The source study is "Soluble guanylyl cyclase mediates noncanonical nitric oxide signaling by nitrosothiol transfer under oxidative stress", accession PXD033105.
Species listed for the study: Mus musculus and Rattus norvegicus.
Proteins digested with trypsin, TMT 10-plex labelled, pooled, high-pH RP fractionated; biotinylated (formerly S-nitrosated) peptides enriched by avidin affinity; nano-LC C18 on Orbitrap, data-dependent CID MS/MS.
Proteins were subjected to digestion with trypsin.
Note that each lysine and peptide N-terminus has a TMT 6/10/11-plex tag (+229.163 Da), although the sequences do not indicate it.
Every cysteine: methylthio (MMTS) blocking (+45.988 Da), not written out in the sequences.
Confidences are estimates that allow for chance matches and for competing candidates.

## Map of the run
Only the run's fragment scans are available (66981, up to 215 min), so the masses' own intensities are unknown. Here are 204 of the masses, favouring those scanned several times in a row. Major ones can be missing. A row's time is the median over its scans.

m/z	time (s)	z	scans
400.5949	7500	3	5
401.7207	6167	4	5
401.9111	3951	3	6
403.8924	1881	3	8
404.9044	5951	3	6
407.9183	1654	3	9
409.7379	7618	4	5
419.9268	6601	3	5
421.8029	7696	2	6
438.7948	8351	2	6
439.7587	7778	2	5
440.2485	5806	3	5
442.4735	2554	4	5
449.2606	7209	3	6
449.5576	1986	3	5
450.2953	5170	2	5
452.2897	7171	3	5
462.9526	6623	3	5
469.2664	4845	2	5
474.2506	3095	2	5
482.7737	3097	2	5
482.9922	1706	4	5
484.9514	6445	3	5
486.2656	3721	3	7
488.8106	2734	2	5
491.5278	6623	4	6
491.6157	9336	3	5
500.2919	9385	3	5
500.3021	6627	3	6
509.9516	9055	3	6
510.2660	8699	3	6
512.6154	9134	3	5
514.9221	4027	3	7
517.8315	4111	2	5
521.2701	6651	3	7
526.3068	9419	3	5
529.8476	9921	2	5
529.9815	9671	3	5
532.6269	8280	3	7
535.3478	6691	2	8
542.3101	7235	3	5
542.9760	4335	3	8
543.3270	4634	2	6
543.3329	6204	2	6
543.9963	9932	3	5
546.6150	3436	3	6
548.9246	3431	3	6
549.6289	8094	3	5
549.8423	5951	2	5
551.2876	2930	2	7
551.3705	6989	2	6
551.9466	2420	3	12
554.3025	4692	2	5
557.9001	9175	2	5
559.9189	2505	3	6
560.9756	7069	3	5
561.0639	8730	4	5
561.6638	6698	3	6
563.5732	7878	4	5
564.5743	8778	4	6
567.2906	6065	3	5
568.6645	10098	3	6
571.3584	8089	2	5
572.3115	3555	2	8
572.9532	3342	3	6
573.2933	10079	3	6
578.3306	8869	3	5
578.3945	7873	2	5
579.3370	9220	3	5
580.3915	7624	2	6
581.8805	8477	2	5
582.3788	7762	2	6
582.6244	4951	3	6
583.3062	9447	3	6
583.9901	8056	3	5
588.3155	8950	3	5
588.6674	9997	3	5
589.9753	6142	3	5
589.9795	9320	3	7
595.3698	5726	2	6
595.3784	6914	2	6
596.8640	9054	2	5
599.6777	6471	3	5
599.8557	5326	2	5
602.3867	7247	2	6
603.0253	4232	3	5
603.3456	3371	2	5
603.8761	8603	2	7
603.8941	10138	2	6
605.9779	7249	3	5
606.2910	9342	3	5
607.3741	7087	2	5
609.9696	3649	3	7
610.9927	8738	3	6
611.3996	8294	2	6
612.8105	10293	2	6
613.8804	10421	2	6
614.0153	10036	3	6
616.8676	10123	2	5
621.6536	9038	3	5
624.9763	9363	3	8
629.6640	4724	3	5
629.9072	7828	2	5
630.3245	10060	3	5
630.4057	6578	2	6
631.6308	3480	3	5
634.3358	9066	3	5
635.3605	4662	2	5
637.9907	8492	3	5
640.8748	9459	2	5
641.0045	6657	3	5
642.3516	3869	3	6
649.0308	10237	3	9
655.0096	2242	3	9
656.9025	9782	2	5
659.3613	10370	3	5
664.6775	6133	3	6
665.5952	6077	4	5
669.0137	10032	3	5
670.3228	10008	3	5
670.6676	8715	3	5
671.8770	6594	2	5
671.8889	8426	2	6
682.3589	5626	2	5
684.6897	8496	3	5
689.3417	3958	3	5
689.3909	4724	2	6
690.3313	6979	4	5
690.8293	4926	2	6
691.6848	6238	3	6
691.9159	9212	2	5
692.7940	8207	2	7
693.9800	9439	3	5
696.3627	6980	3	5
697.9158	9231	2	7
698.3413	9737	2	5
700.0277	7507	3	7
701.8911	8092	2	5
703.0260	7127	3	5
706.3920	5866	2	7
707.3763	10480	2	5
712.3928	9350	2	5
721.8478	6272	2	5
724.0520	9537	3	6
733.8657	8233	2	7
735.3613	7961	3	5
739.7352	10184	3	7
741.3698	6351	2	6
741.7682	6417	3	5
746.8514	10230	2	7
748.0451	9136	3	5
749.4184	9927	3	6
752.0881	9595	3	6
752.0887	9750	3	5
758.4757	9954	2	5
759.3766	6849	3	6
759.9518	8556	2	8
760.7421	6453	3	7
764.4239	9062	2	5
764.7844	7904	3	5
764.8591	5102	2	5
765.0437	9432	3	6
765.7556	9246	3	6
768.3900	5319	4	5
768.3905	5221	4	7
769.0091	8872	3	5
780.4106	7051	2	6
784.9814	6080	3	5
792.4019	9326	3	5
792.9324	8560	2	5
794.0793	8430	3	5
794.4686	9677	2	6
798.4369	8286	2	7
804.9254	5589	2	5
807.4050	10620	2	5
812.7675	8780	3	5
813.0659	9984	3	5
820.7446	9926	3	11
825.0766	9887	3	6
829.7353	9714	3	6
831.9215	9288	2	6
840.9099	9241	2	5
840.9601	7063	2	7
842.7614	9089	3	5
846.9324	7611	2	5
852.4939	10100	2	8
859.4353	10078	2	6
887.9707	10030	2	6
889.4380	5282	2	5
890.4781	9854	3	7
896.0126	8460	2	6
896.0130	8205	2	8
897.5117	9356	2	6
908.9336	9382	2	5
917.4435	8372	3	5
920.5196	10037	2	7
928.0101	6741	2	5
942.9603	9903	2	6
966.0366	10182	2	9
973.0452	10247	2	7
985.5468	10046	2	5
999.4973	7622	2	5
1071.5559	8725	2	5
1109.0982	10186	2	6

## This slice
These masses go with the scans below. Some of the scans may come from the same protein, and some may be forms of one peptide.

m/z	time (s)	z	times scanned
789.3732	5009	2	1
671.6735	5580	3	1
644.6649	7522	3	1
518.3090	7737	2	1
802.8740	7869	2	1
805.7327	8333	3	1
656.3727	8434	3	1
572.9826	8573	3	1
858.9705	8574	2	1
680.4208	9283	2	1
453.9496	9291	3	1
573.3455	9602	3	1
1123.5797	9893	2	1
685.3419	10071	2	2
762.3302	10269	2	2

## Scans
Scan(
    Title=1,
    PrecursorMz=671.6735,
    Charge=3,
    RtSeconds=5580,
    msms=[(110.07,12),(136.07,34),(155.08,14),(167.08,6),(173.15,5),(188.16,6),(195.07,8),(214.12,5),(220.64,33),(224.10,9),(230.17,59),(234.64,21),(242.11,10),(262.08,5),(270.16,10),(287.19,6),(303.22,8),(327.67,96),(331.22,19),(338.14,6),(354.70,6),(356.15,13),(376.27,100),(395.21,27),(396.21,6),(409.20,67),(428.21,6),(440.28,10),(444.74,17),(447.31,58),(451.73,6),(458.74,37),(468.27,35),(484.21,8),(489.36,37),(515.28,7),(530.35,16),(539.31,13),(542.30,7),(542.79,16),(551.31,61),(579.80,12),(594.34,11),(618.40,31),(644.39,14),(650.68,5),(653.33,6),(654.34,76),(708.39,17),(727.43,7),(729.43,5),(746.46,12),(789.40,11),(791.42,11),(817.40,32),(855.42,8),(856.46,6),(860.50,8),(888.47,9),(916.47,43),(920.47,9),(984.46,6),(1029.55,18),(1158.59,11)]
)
First choice: THADYVLEM(ox)NM(ox)AK
Confidence: firm, 99%
Protein: Thimet oligopeptidase (Thop1, P24155, Rattus norvegicus)
Peak labels: 110.07 immonium H; 136.07 immonium Y; 230.17 cleaved tag; 234.64 b2^2; 262.08 int M(ox)N; 270.16 b3^2; 303.22 a1; 327.67 b4^2; 331.22 b1; 354.70 y4^2; 376.27 y1; 396.21 y5-CH4SO^2; 409.20 b5^2; 428.21 y5^2; 440.28 a2; 447.31 y2; 458.74 b6^2; 468.27 b2; 515.28 b7^2; 530.35 y3-CH4SO; 539.31 b3; 579.80 b8^2; 594.34 y3; 644.39 y4-CH4SO; 654.34 b4; 708.39 y4; 789.40 a5; 791.42 y5-CH4SO; 817.40 b5; 855.42 y5; 888.47 a6; 916.47 b6; 920.47 y6-CH4SO; 984.46 y6; 1029.55 b7; 1158.59 b8

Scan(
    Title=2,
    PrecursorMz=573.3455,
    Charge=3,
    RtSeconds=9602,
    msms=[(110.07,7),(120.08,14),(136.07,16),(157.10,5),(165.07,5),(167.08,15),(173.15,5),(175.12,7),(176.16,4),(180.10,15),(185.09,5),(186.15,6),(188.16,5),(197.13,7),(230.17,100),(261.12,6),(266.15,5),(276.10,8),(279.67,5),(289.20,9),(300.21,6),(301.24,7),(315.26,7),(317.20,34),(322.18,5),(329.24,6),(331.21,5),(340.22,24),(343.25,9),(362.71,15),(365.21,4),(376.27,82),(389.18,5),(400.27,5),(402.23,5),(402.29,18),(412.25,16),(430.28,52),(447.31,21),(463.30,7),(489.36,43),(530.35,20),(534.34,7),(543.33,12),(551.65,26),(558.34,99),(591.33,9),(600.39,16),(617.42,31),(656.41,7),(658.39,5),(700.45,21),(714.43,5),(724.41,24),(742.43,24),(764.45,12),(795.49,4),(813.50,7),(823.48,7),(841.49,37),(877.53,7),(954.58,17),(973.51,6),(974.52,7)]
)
First choice: SLQPSVLM(ox)QLK
Confidence: firm, 99%
Protein: COMM domain-containing protein 5 (Commd5, Q9ERR2, Rattus norvegicus)
Peak labels: 157.10 int PS-CO; 167.08 int PS-H2O; 185.09 int PS; 230.17 cleaved tag; 261.12 int LM(ox); 276.10 int M(ox)Q; 289.20 a1; 317.20 b1; 376.27 y1; 389.18 int LM(ox)Q; 402.29 a2; 430.28 b2; 489.36 y2; 530.35 a3; 558.34 b3; 600.39 y3-NH3; 617.42 y3; 700.45 y4-CH4SO; 714.43 a5; 724.41 b5-H2O; 742.43 b5; 764.45 y4; 813.50 a6; 823.48 b6-H2O; 841.49 b6; 877.53 y5; 954.58 b7

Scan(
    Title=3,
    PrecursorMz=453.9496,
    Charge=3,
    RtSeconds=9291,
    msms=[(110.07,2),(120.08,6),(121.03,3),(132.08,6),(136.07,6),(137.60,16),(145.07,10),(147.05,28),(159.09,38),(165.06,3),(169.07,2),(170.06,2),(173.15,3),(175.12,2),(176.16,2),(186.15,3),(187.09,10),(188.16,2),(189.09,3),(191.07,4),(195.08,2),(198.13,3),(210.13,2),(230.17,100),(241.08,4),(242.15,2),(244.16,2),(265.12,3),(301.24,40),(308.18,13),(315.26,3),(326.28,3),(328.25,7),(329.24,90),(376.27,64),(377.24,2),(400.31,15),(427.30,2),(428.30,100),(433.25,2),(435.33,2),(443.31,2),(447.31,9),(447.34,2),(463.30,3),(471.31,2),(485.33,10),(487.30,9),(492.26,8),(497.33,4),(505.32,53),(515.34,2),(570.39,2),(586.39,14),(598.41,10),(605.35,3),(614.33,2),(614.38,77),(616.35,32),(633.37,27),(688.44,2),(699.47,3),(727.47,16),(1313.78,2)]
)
First choice: VVWLQEK
Confidence: good, 95%
Protein: Thimet oligopeptidase (Thop1, P24155, Rattus norvegicus)
Peak labels: 159.09 immonium W; 230.17 cleaved tag; 242.15 int LQ; 244.16 y2-H2O^2; 301.24 a1; 308.18 y3-H2O^2; 329.24 b1; 376.27 y1; 400.31 a2; 428.30 b2; 487.30 y2-H2O; 505.32 y2; 586.39 a3; 614.38 b3; 616.35 y3-NH3; 633.37 y3; 699.47 a4; 727.47 b4

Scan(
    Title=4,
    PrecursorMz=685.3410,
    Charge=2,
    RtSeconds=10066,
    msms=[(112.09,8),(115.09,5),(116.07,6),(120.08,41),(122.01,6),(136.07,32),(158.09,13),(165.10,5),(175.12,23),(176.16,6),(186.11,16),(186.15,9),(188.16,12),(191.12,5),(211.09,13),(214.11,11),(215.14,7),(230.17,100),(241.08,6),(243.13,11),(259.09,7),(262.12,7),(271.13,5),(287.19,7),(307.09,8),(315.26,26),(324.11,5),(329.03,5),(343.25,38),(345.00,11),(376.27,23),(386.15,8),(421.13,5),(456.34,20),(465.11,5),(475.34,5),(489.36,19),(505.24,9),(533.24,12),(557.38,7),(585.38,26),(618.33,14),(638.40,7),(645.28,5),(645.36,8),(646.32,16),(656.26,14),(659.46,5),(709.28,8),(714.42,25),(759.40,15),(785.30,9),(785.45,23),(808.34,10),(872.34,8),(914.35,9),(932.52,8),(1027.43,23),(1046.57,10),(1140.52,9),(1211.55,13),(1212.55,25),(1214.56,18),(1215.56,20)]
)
First choice: LLEEAFNCR
Confidence: firm, 99%
Protein: Thimet oligopeptidase (Thop1, P24155, Rattus norvegicus)
Peak labels: 112.09 immonium R-NH3; 120.08 immonium F; 158.09 y1-NH3; 175.12 y1; 230.17 cleaved tag; 307.09 y2-NH3; 315.26 a1; 324.11 y2; 343.25 b1; 421.13 y3-NH3; 456.34 b2; 557.38 a3; 585.38 b3; 656.26 y5; 714.42 b4; 785.30 y6; 785.45 b5; 914.35 y7; 932.52 b6; 1027.43 y8; 1046.57 b7

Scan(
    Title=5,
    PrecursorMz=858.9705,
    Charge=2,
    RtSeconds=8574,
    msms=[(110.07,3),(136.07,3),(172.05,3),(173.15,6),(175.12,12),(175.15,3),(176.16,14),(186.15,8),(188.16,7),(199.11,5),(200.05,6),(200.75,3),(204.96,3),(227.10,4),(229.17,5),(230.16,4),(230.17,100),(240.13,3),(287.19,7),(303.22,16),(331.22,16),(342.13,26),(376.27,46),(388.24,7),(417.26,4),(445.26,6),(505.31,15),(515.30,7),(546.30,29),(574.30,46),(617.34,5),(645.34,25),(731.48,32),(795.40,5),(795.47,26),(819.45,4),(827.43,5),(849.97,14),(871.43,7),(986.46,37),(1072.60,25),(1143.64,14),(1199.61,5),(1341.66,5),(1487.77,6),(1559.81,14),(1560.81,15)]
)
First choice: TGGEAPEDLLEK
Confidence: firm, 99%
Protein: Thimet oligopeptidase (Thop1, P24155, Rattus norvegicus)
Peak labels: 199.11 int PE-CO; 227.10 int PE; 230.17 cleaved tag; 303.22 a1; 331.22 b1; 342.13 int PED; 376.27 y1; 388.24 b2; 417.26 a3; 445.26 b3; 505.31 y2; 546.30 a4; 574.30 b4; 617.34 a5; 645.34 b5; 731.48 y4; 849.97 precursor-H2O^2; 871.43 b7; 986.46 b8; 1072.60 y7; 1143.64 y8; 1341.66 b11

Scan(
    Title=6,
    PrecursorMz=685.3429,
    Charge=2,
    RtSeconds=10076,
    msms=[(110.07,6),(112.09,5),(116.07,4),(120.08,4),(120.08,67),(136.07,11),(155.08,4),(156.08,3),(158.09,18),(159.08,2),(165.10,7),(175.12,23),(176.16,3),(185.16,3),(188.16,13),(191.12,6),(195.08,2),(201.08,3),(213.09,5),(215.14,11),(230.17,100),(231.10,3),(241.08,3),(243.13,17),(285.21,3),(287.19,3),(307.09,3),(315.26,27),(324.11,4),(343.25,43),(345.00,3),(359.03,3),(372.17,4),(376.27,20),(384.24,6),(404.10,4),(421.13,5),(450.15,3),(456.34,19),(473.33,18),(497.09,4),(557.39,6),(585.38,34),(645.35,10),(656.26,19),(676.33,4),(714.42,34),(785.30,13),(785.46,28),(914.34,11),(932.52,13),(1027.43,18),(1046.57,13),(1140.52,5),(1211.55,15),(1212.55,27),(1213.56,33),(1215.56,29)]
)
The same precursor as scan 4 and at about the same time. The peaks in common include scan 4's b6, b7, y1, y2, y5, y6, y7 and y8.
First choice: LLEEAFNCR
Confidence: firm, 99%
Protein: Thimet oligopeptidase (Thop1, P24155, Rattus norvegicus)
Peak labels: 112.09 immonium R-NH3; 120.08 immonium F; 158.09 y1-NH3; 175.12 y1; 201.08 int EA; 215.14 int LE-CO; 230.17 cleaved tag; 243.13 int LE; 307.09 y2-NH3; 315.26 a1; 324.11 y2; 343.25 b1; 372.17 int LEE; 421.13 y3-NH3; 456.34 b2; 557.39 a3; 585.38 b3; 656.26 y5; 676.33 precursor-H2O^2; 714.42 b4; 785.30 y6; 785.46 b5; 914.34 y7; 932.52 b6; 1027.43 y8; 1046.57 b7

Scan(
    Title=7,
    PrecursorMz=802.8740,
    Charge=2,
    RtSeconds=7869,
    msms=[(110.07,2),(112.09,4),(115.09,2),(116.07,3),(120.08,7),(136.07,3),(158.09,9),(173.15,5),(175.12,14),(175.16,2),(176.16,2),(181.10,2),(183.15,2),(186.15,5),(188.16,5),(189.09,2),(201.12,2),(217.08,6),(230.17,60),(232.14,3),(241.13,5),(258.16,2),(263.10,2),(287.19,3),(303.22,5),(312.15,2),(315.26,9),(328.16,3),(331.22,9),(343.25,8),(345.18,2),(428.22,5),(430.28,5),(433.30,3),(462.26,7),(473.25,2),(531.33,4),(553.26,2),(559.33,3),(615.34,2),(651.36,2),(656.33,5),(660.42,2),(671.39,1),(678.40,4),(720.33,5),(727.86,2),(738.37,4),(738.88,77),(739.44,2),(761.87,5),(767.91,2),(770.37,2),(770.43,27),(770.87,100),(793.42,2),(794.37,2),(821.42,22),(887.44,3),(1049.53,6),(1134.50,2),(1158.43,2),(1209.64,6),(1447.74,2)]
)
First choice: LSEFDVEM(ox)SM(ox)R
Confidence: firm, 99%
Protein: Thimet oligopeptidase (Thop1, P24155, Rattus norvegicus)
Peak labels: 112.09 immonium R-NH3; 120.08 immonium F; 158.09 y1-NH3; 175.12 y1; 230.17 cleaved tag; 258.16 y2-CH4SO; 315.26 a1; 343.25 b1; 345.18 y3-CH4SO; 430.28 b2; 531.33 a3; 559.33 b3; 720.33 y6-CH4SO; 770.87 precursor-CH4SO^2; 793.42 a5; 794.37 precursor-NH3^2; 821.42 b5; 1049.53 b7; 1158.43 y9-NH3

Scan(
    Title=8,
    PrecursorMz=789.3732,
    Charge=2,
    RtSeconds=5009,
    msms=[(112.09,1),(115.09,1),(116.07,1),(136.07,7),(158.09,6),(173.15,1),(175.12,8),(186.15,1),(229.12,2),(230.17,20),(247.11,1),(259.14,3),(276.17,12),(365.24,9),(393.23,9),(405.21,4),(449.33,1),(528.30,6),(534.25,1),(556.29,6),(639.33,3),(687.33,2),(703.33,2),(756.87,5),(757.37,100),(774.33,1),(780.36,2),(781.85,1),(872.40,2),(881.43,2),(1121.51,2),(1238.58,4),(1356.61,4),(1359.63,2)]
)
First choice: YYM(ox)NQVEETR
Confidence: firm, 99%
Protein: Thimet oligopeptidase (Thop1, P24155, Rattus norvegicus)
Peak labels: 112.09 immonium R-NH3; 136.07 immonium Y; 158.09 y1-NH3; 175.12 y1; 230.17 cleaved tag; 259.14 y2-NH3; 276.17 y2; 365.24 a1; 393.23 b1; 405.21 y3; 528.30 a2; 534.25 y4; 556.29 b2; 639.33 b3-CH4SO; 703.33 b3; 757.37 precursor-CH4SO^2; 780.36 precursor-H2O^2; 881.43 b5-CH4SO; 1121.51 y9-CH4SO; 1238.58 b8-CH4SO

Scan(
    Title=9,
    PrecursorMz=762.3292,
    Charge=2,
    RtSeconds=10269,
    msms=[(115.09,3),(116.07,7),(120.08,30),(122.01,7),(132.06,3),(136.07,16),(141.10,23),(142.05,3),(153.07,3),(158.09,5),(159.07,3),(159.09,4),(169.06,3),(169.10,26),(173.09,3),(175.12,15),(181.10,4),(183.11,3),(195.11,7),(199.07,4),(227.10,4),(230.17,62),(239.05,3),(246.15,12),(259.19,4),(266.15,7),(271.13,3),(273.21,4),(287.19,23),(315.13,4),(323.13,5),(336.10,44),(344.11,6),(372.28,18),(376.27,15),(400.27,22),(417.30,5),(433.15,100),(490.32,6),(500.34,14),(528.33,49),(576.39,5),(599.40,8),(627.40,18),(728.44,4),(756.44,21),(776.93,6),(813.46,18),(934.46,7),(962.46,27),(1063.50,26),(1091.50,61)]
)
First choice: GLQVEGCEPPAC
Confidence: firm, 99%
Protein: Thimet oligopeptidase (Thop1, P24155, Rattus norvegicus)
Peak labels: 141.10 int PA-CO; 169.10 int PA; 195.11 int PP; 227.10 int EP; 230.17 cleaved tag; 239.05 y2; 259.19 a1; 266.15 int PPA; 287.19 b1; 336.10 y3; 372.28 a2; 400.27 b2; 433.15 y4; 500.34 a3; 528.33 b3; 599.40 a4; 627.40 b4; 728.44 a5; 756.44 b5; 813.46 b6; 934.46 a7; 962.46 b7; 1063.50 a8; 1091.50 b8

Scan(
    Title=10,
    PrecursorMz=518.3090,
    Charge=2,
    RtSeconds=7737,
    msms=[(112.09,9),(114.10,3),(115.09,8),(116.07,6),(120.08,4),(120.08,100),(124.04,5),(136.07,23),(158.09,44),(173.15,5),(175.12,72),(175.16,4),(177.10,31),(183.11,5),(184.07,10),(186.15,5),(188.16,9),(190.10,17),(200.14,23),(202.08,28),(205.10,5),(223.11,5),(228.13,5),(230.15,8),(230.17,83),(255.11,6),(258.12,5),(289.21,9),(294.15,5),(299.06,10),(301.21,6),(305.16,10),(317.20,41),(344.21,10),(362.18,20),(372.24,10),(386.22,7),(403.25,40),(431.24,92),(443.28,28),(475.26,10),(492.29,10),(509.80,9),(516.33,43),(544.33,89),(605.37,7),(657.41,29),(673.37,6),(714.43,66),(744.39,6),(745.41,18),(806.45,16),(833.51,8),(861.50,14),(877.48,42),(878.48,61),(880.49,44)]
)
First choice: SNLLGFR
Confidence: good, 95%
Protein: Thimet oligopeptidase (Thop1, P24155, Rattus norvegicus)
Peak labels: 112.09 immonium R-NH3; 120.08 immonium F; 158.09 y1-NH3; 175.12 y1; 177.10 int GF-CO; 200.14 int NL-CO; 205.10 int GF; 228.13 int NL; 230.17 cleaved tag; 289.21 a1; 305.16 y2-NH3; 317.20 b1; 362.18 y3-NH3; 403.25 a2; 431.24 b2; 475.26 y4-NH3; 492.29 y4; 516.33 a3; 544.33 b3; 605.37 y5; 657.41 b4; 714.43 b5; 833.51 a6; 861.50 b6

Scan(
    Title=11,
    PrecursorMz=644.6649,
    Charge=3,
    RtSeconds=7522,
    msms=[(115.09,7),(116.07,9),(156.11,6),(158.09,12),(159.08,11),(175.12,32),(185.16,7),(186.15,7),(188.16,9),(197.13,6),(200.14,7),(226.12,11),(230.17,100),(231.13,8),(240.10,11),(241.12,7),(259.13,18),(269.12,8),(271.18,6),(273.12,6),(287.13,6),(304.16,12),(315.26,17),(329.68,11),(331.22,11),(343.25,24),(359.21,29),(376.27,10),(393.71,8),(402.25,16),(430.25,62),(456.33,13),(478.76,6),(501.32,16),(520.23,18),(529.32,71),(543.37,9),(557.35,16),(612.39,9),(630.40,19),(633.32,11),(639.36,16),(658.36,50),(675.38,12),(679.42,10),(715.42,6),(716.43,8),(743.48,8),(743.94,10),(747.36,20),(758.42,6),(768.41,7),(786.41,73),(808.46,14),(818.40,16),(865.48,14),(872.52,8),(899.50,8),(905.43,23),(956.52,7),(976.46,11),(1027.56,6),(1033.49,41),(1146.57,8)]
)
First choice: EAVEQLGASANLSEER
Confidence: firm, 99%
Protein: COMM domain-containing protein 5 (Commd5, Q9ERR2, Rattus norvegicus)
Peak labels: 158.09 y1-NH3; 159.08 int AS; 175.12 y1; 230.17 cleaved tag; 273.12 int SAN; 287.13 y2-NH3; 304.16 y2; 331.22 a1; 359.21 b1; 402.25 a2; 430.25 b2; 501.32 a3; 520.23 y4; 529.32 b3; 633.32 y5; 658.36 b4; 747.36 y6; 758.42 a5; 768.41 b5-H2O; 786.41 b5; 818.40 y7; 899.50 b6; 905.43 y8; 956.52 b7; 976.46 y9; 1027.56 b8; 1033.49 y10; 1146.57 y11

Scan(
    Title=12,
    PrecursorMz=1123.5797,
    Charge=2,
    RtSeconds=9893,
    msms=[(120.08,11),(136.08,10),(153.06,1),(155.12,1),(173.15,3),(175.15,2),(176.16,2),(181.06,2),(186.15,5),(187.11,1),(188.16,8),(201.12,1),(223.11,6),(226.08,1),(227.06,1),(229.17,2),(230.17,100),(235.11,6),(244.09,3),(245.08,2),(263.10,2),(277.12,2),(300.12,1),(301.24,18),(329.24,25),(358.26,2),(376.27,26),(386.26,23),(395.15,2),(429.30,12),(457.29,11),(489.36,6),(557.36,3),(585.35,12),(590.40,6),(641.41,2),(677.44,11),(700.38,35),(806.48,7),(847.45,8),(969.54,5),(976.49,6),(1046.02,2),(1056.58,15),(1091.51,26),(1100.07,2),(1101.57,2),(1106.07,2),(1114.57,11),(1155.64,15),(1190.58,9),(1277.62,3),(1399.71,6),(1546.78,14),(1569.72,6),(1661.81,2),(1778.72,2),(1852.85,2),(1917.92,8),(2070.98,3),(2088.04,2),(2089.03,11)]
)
First choice: VGAQDFEDVSYESTLK
Confidence: firm, 99%
Protein: Thimet oligopeptidase (Thop1, P24155, Rattus norvegicus)
Peak labels: 120.08 immonium F; 136.08 immonium Y; 187.11 int VS; 227.06 int ED-H2O; 230.17 cleaved tag; 235.11 int DF-CO; 244.09 int QD; 245.08 int ED; 263.10 int DF; 277.12 int FE; 301.24 a1; 329.24 b1; 358.26 a2; 376.27 y1; 386.26 b2; 429.30 a3; 457.29 b3; 489.36 y2; 557.36 a4; 585.35 b4; 590.40 y3; 677.44 y4; 700.38 b5; 806.48 y5; 847.45 b6; 969.54 y6; 976.49 b7; 1056.58 y7; 1091.51 b8; 1114.57 precursor-H2O^2; 1155.64 y8; 1190.58 b9; 1277.62 b10; 1399.71 y10; 1546.78 y11; 1569.72 b12; 1661.81 y12; 1917.92 y15

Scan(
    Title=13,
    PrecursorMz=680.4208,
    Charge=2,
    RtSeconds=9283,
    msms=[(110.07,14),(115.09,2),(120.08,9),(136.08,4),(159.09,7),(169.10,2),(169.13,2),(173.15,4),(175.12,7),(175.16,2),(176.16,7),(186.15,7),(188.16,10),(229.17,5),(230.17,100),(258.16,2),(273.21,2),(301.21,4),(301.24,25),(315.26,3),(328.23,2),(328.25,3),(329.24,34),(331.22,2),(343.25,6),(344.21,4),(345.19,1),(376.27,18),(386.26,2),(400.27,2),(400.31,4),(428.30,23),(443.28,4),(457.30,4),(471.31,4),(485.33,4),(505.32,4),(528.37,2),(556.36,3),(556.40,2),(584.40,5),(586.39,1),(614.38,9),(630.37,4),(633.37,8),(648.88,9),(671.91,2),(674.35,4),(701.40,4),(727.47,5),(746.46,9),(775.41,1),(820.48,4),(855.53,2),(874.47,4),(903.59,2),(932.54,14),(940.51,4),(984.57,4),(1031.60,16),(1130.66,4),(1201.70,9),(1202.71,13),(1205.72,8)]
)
The same neutral mass as scan 3, in a different charge state and at about the same time. Recurring here: that scan's b1, b2, b3, b4, y1, y2 and y3.
First choice: VVWLQEK
Confidence: firm, 99%
Protein: Thimet oligopeptidase (Thop1, P24155, Rattus norvegicus)
Peak labels: 159.09 immonium W; 230.17 cleaved tag; 301.24 a1; 329.24 b1; 376.27 y1; 400.31 a2; 428.30 b2; 505.32 y2; 586.39 a3; 614.38 b3; 633.37 y3; 671.91 precursor-NH3^2; 727.47 b4; 746.46 y4; 855.53 b5; 932.54 y5; 984.57 b6; 1031.60 y6

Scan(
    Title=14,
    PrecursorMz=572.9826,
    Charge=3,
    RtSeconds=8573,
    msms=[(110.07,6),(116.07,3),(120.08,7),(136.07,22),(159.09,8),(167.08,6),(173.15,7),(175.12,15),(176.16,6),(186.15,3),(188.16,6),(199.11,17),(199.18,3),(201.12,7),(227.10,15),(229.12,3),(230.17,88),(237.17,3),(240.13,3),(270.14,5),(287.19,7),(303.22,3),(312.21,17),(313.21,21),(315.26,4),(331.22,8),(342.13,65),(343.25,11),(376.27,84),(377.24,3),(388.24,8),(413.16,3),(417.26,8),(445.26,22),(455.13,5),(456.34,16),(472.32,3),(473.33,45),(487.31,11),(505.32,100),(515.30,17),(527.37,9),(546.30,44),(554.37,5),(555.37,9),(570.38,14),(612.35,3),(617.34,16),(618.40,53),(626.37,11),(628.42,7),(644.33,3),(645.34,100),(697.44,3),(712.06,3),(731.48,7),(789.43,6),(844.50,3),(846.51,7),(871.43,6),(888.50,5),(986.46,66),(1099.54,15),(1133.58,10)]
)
The same neutral mass as scan 5, in a different charge state and at about the same time. Recurring here: that scan's b2, b3, b5, b7, b8, y1, y2 and y4.
First choice: TGGEAPEDLLEK
Confidence: firm, 99%
Protein: Thimet oligopeptidase (Thop1, P24155, Rattus norvegicus)
Peak labels: 199.11 int PE-CO; 201.12 int DL-CO; 227.10 int PE; 229.12 int DL; 230.17 cleaved tag; 303.22 a1; 331.22 b1; 342.13 int PED; 376.27 y1; 388.24 b2; 413.16 int APED; 417.26 a3; 445.26 b3; 487.31 y2-H2O; 505.32 y2; 617.34 a5; 618.40 y3; 645.34 b5; 731.48 y4; 846.51 y5; 871.43 b7; 986.46 b8; 1099.54 b9

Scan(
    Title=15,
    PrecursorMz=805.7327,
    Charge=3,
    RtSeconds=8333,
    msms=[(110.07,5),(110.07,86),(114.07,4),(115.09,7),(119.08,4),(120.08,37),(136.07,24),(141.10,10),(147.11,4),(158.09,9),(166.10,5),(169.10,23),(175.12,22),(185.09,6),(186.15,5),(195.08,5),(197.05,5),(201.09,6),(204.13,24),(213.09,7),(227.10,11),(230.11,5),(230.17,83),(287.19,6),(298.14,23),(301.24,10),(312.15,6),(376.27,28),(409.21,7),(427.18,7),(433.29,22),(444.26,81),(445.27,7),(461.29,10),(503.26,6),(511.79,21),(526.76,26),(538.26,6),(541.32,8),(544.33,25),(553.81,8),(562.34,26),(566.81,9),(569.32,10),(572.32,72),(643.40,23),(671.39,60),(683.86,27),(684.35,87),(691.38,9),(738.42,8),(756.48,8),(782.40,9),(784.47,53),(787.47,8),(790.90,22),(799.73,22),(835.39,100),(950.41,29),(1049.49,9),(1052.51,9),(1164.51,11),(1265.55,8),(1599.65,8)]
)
First choice: VDQVLHTQTDVDPAEEYAR
Confidence: firm, 99%
Protein: Thimet oligopeptidase (Thop1, P24155, Rattus norvegicus)
Peak labels: 110.07 immonium H; 136.07 immonium Y; 141.10 int PA-CO; 158.09 y1-NH3; 169.10 int PA; 175.12 y1; 185.09 int DP-CO; 201.09 int AE; 213.09 int DP; 230.11 int TQ; 230.17 cleaved tag; 298.14 int PAE; 301.24 a1; 312.15 int VDP; 409.21 y3; 427.18 int DVDP; 444.26 b2; 511.79 b7^2; 538.26 y4; 544.33 a3; 566.81 b8-H2O^2; 572.32 b3; 643.40 a4; 671.39 b4; 683.86 b10^2; 756.48 a5; 782.40 b12-NH3^2; 784.47 b5; 790.90 b12^2; 799.73 precursor-H2O^3; 835.39 y7; 950.41 y8; 1049.49 y9; 1164.51 y10; 1265.55 y11

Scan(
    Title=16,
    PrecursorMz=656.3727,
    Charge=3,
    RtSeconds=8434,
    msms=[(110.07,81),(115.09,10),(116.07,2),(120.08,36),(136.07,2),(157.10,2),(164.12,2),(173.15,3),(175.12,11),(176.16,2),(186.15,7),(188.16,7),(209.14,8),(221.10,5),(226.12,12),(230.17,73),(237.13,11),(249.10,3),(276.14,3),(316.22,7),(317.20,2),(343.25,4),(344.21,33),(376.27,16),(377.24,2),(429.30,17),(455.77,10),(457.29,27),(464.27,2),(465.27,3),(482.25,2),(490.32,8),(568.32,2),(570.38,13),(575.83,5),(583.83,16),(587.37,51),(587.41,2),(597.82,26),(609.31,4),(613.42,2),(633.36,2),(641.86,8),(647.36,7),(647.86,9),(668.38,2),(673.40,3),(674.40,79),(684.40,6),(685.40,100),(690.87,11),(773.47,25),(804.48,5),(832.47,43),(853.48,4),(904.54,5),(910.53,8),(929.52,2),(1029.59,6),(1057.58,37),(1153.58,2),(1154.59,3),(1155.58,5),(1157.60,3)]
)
First choice: NILDFPQHVSPNK
Confidence: firm, 99%
Protein: Thimet oligopeptidase (Thop1, P24155, Rattus norvegicus)
Peak labels: 110.07 immonium H; 120.08 immonium F; 209.14 int HV-CO; 226.12 int PQ; 230.17 cleaved tag; 237.13 int HV; 316.22 a1; 344.21 b1; 376.27 y1; 429.30 a2; 455.77 y6^2; 457.29 b2; 490.32 y2; 568.32 y8^2; 570.38 b3; 587.37 y3; 597.82 b8^2; 641.86 y9^2; 647.36 b9^2; 647.86 b9^2 13C; 668.38 b4-NH3; 674.40 y4; 685.40 b4; 690.87 b10^2; 773.47 y5; 804.48 a5; 832.47 b5; 910.53 y6; 929.52 b6; 1029.59 a7; 1057.58 b7

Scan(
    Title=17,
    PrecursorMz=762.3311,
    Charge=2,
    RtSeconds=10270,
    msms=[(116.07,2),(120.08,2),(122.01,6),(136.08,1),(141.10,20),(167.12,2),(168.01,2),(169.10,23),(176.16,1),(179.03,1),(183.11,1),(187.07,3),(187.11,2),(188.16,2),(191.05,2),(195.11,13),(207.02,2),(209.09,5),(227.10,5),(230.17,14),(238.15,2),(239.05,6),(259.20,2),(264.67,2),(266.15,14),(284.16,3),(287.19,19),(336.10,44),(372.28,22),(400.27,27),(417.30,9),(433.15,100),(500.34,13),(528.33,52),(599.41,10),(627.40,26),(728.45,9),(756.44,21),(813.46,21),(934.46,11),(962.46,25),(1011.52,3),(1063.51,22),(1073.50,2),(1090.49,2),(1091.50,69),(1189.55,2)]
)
The same precursor as scan 9 and at about the same time. Recurring here: that scan's b4, b5, b6, b7, b8, y2, y3 and y4.
First choice: GLQVEGCEPPAC
Confidence: firm, 99%
Protein: Thimet oligopeptidase (Thop1, P24155, Rattus norvegicus)
Peak labels: 141.10 int PA-CO; 167.12 int PP-CO; 168.01 y1; 169.10 int PA; 179.03 int GC-CO; 187.07 int EG; 195.11 int PP; 207.02 int GC; 209.09 int EP-H2O; 227.10 int EP; 230.17 cleaved tag; 239.05 y2; 259.20 a1; 266.15 int PPA; 287.19 b1; 336.10 y3; 372.28 a2; 400.27 b2; 433.15 y4; 500.34 a3; 528.33 b3; 599.41 a4; 627.40 b4; 728.45 a5; 756.44 b5; 813.46 b6; 934.46 a7; 962.46 b7; 1063.51 a8; 1073.50 b8-H2O; 1091.50 b8

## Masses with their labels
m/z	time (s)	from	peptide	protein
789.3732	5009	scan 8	YYM(ox)NQVEETR	Thop1
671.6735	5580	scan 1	THADYVLEM(ox)NM(ox)AK	Thop1
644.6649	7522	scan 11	EAVEQLGASANLSEER	Commd5
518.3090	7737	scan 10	SNLLGFR	Thop1
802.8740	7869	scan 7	LSEFDVEM(ox)SM(ox)R	Thop1
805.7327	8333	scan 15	VDQVLHTQTDVDPAEEYAR	Thop1
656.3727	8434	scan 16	NILDFPQHVSPNK	Thop1
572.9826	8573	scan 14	TGGEAPEDLLEK	Thop1
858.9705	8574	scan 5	TGGEAPEDLLEK	Thop1
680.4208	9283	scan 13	VVWLQEK	Thop1
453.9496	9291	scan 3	VVWLQEK	Thop1
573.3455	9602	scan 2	SLQPSVLM(ox)QLK	Commd5
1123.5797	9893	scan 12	VGAQDFEDVSYESTLK	Thop1
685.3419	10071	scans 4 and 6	LLEEAFNCR	Thop1
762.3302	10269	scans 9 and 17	GLQVEGCEPPAC	Thop1

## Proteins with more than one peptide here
- Scans 1, 3, 4, 5, 6, 7, 8, 9, 10, 12, 13, 14, 15, 16 and 17: 11 peptides of Thimet oligopeptidase (Thop1, P24155, Rattus norvegicus). These scans cover residues 51-66, 80-92, 105-115, 122-128, 239-247, 267-286, 339-348, 527-538, 560-578 and 676-687 of its 687 residues.
- Scans 2 and 11: 2 peptides of COMM domain-containing protein 5 (Commd5, Q9ERR2, Rattus norvegicus). These scans cover residues 66-81 and 171-181 of its 224 residues.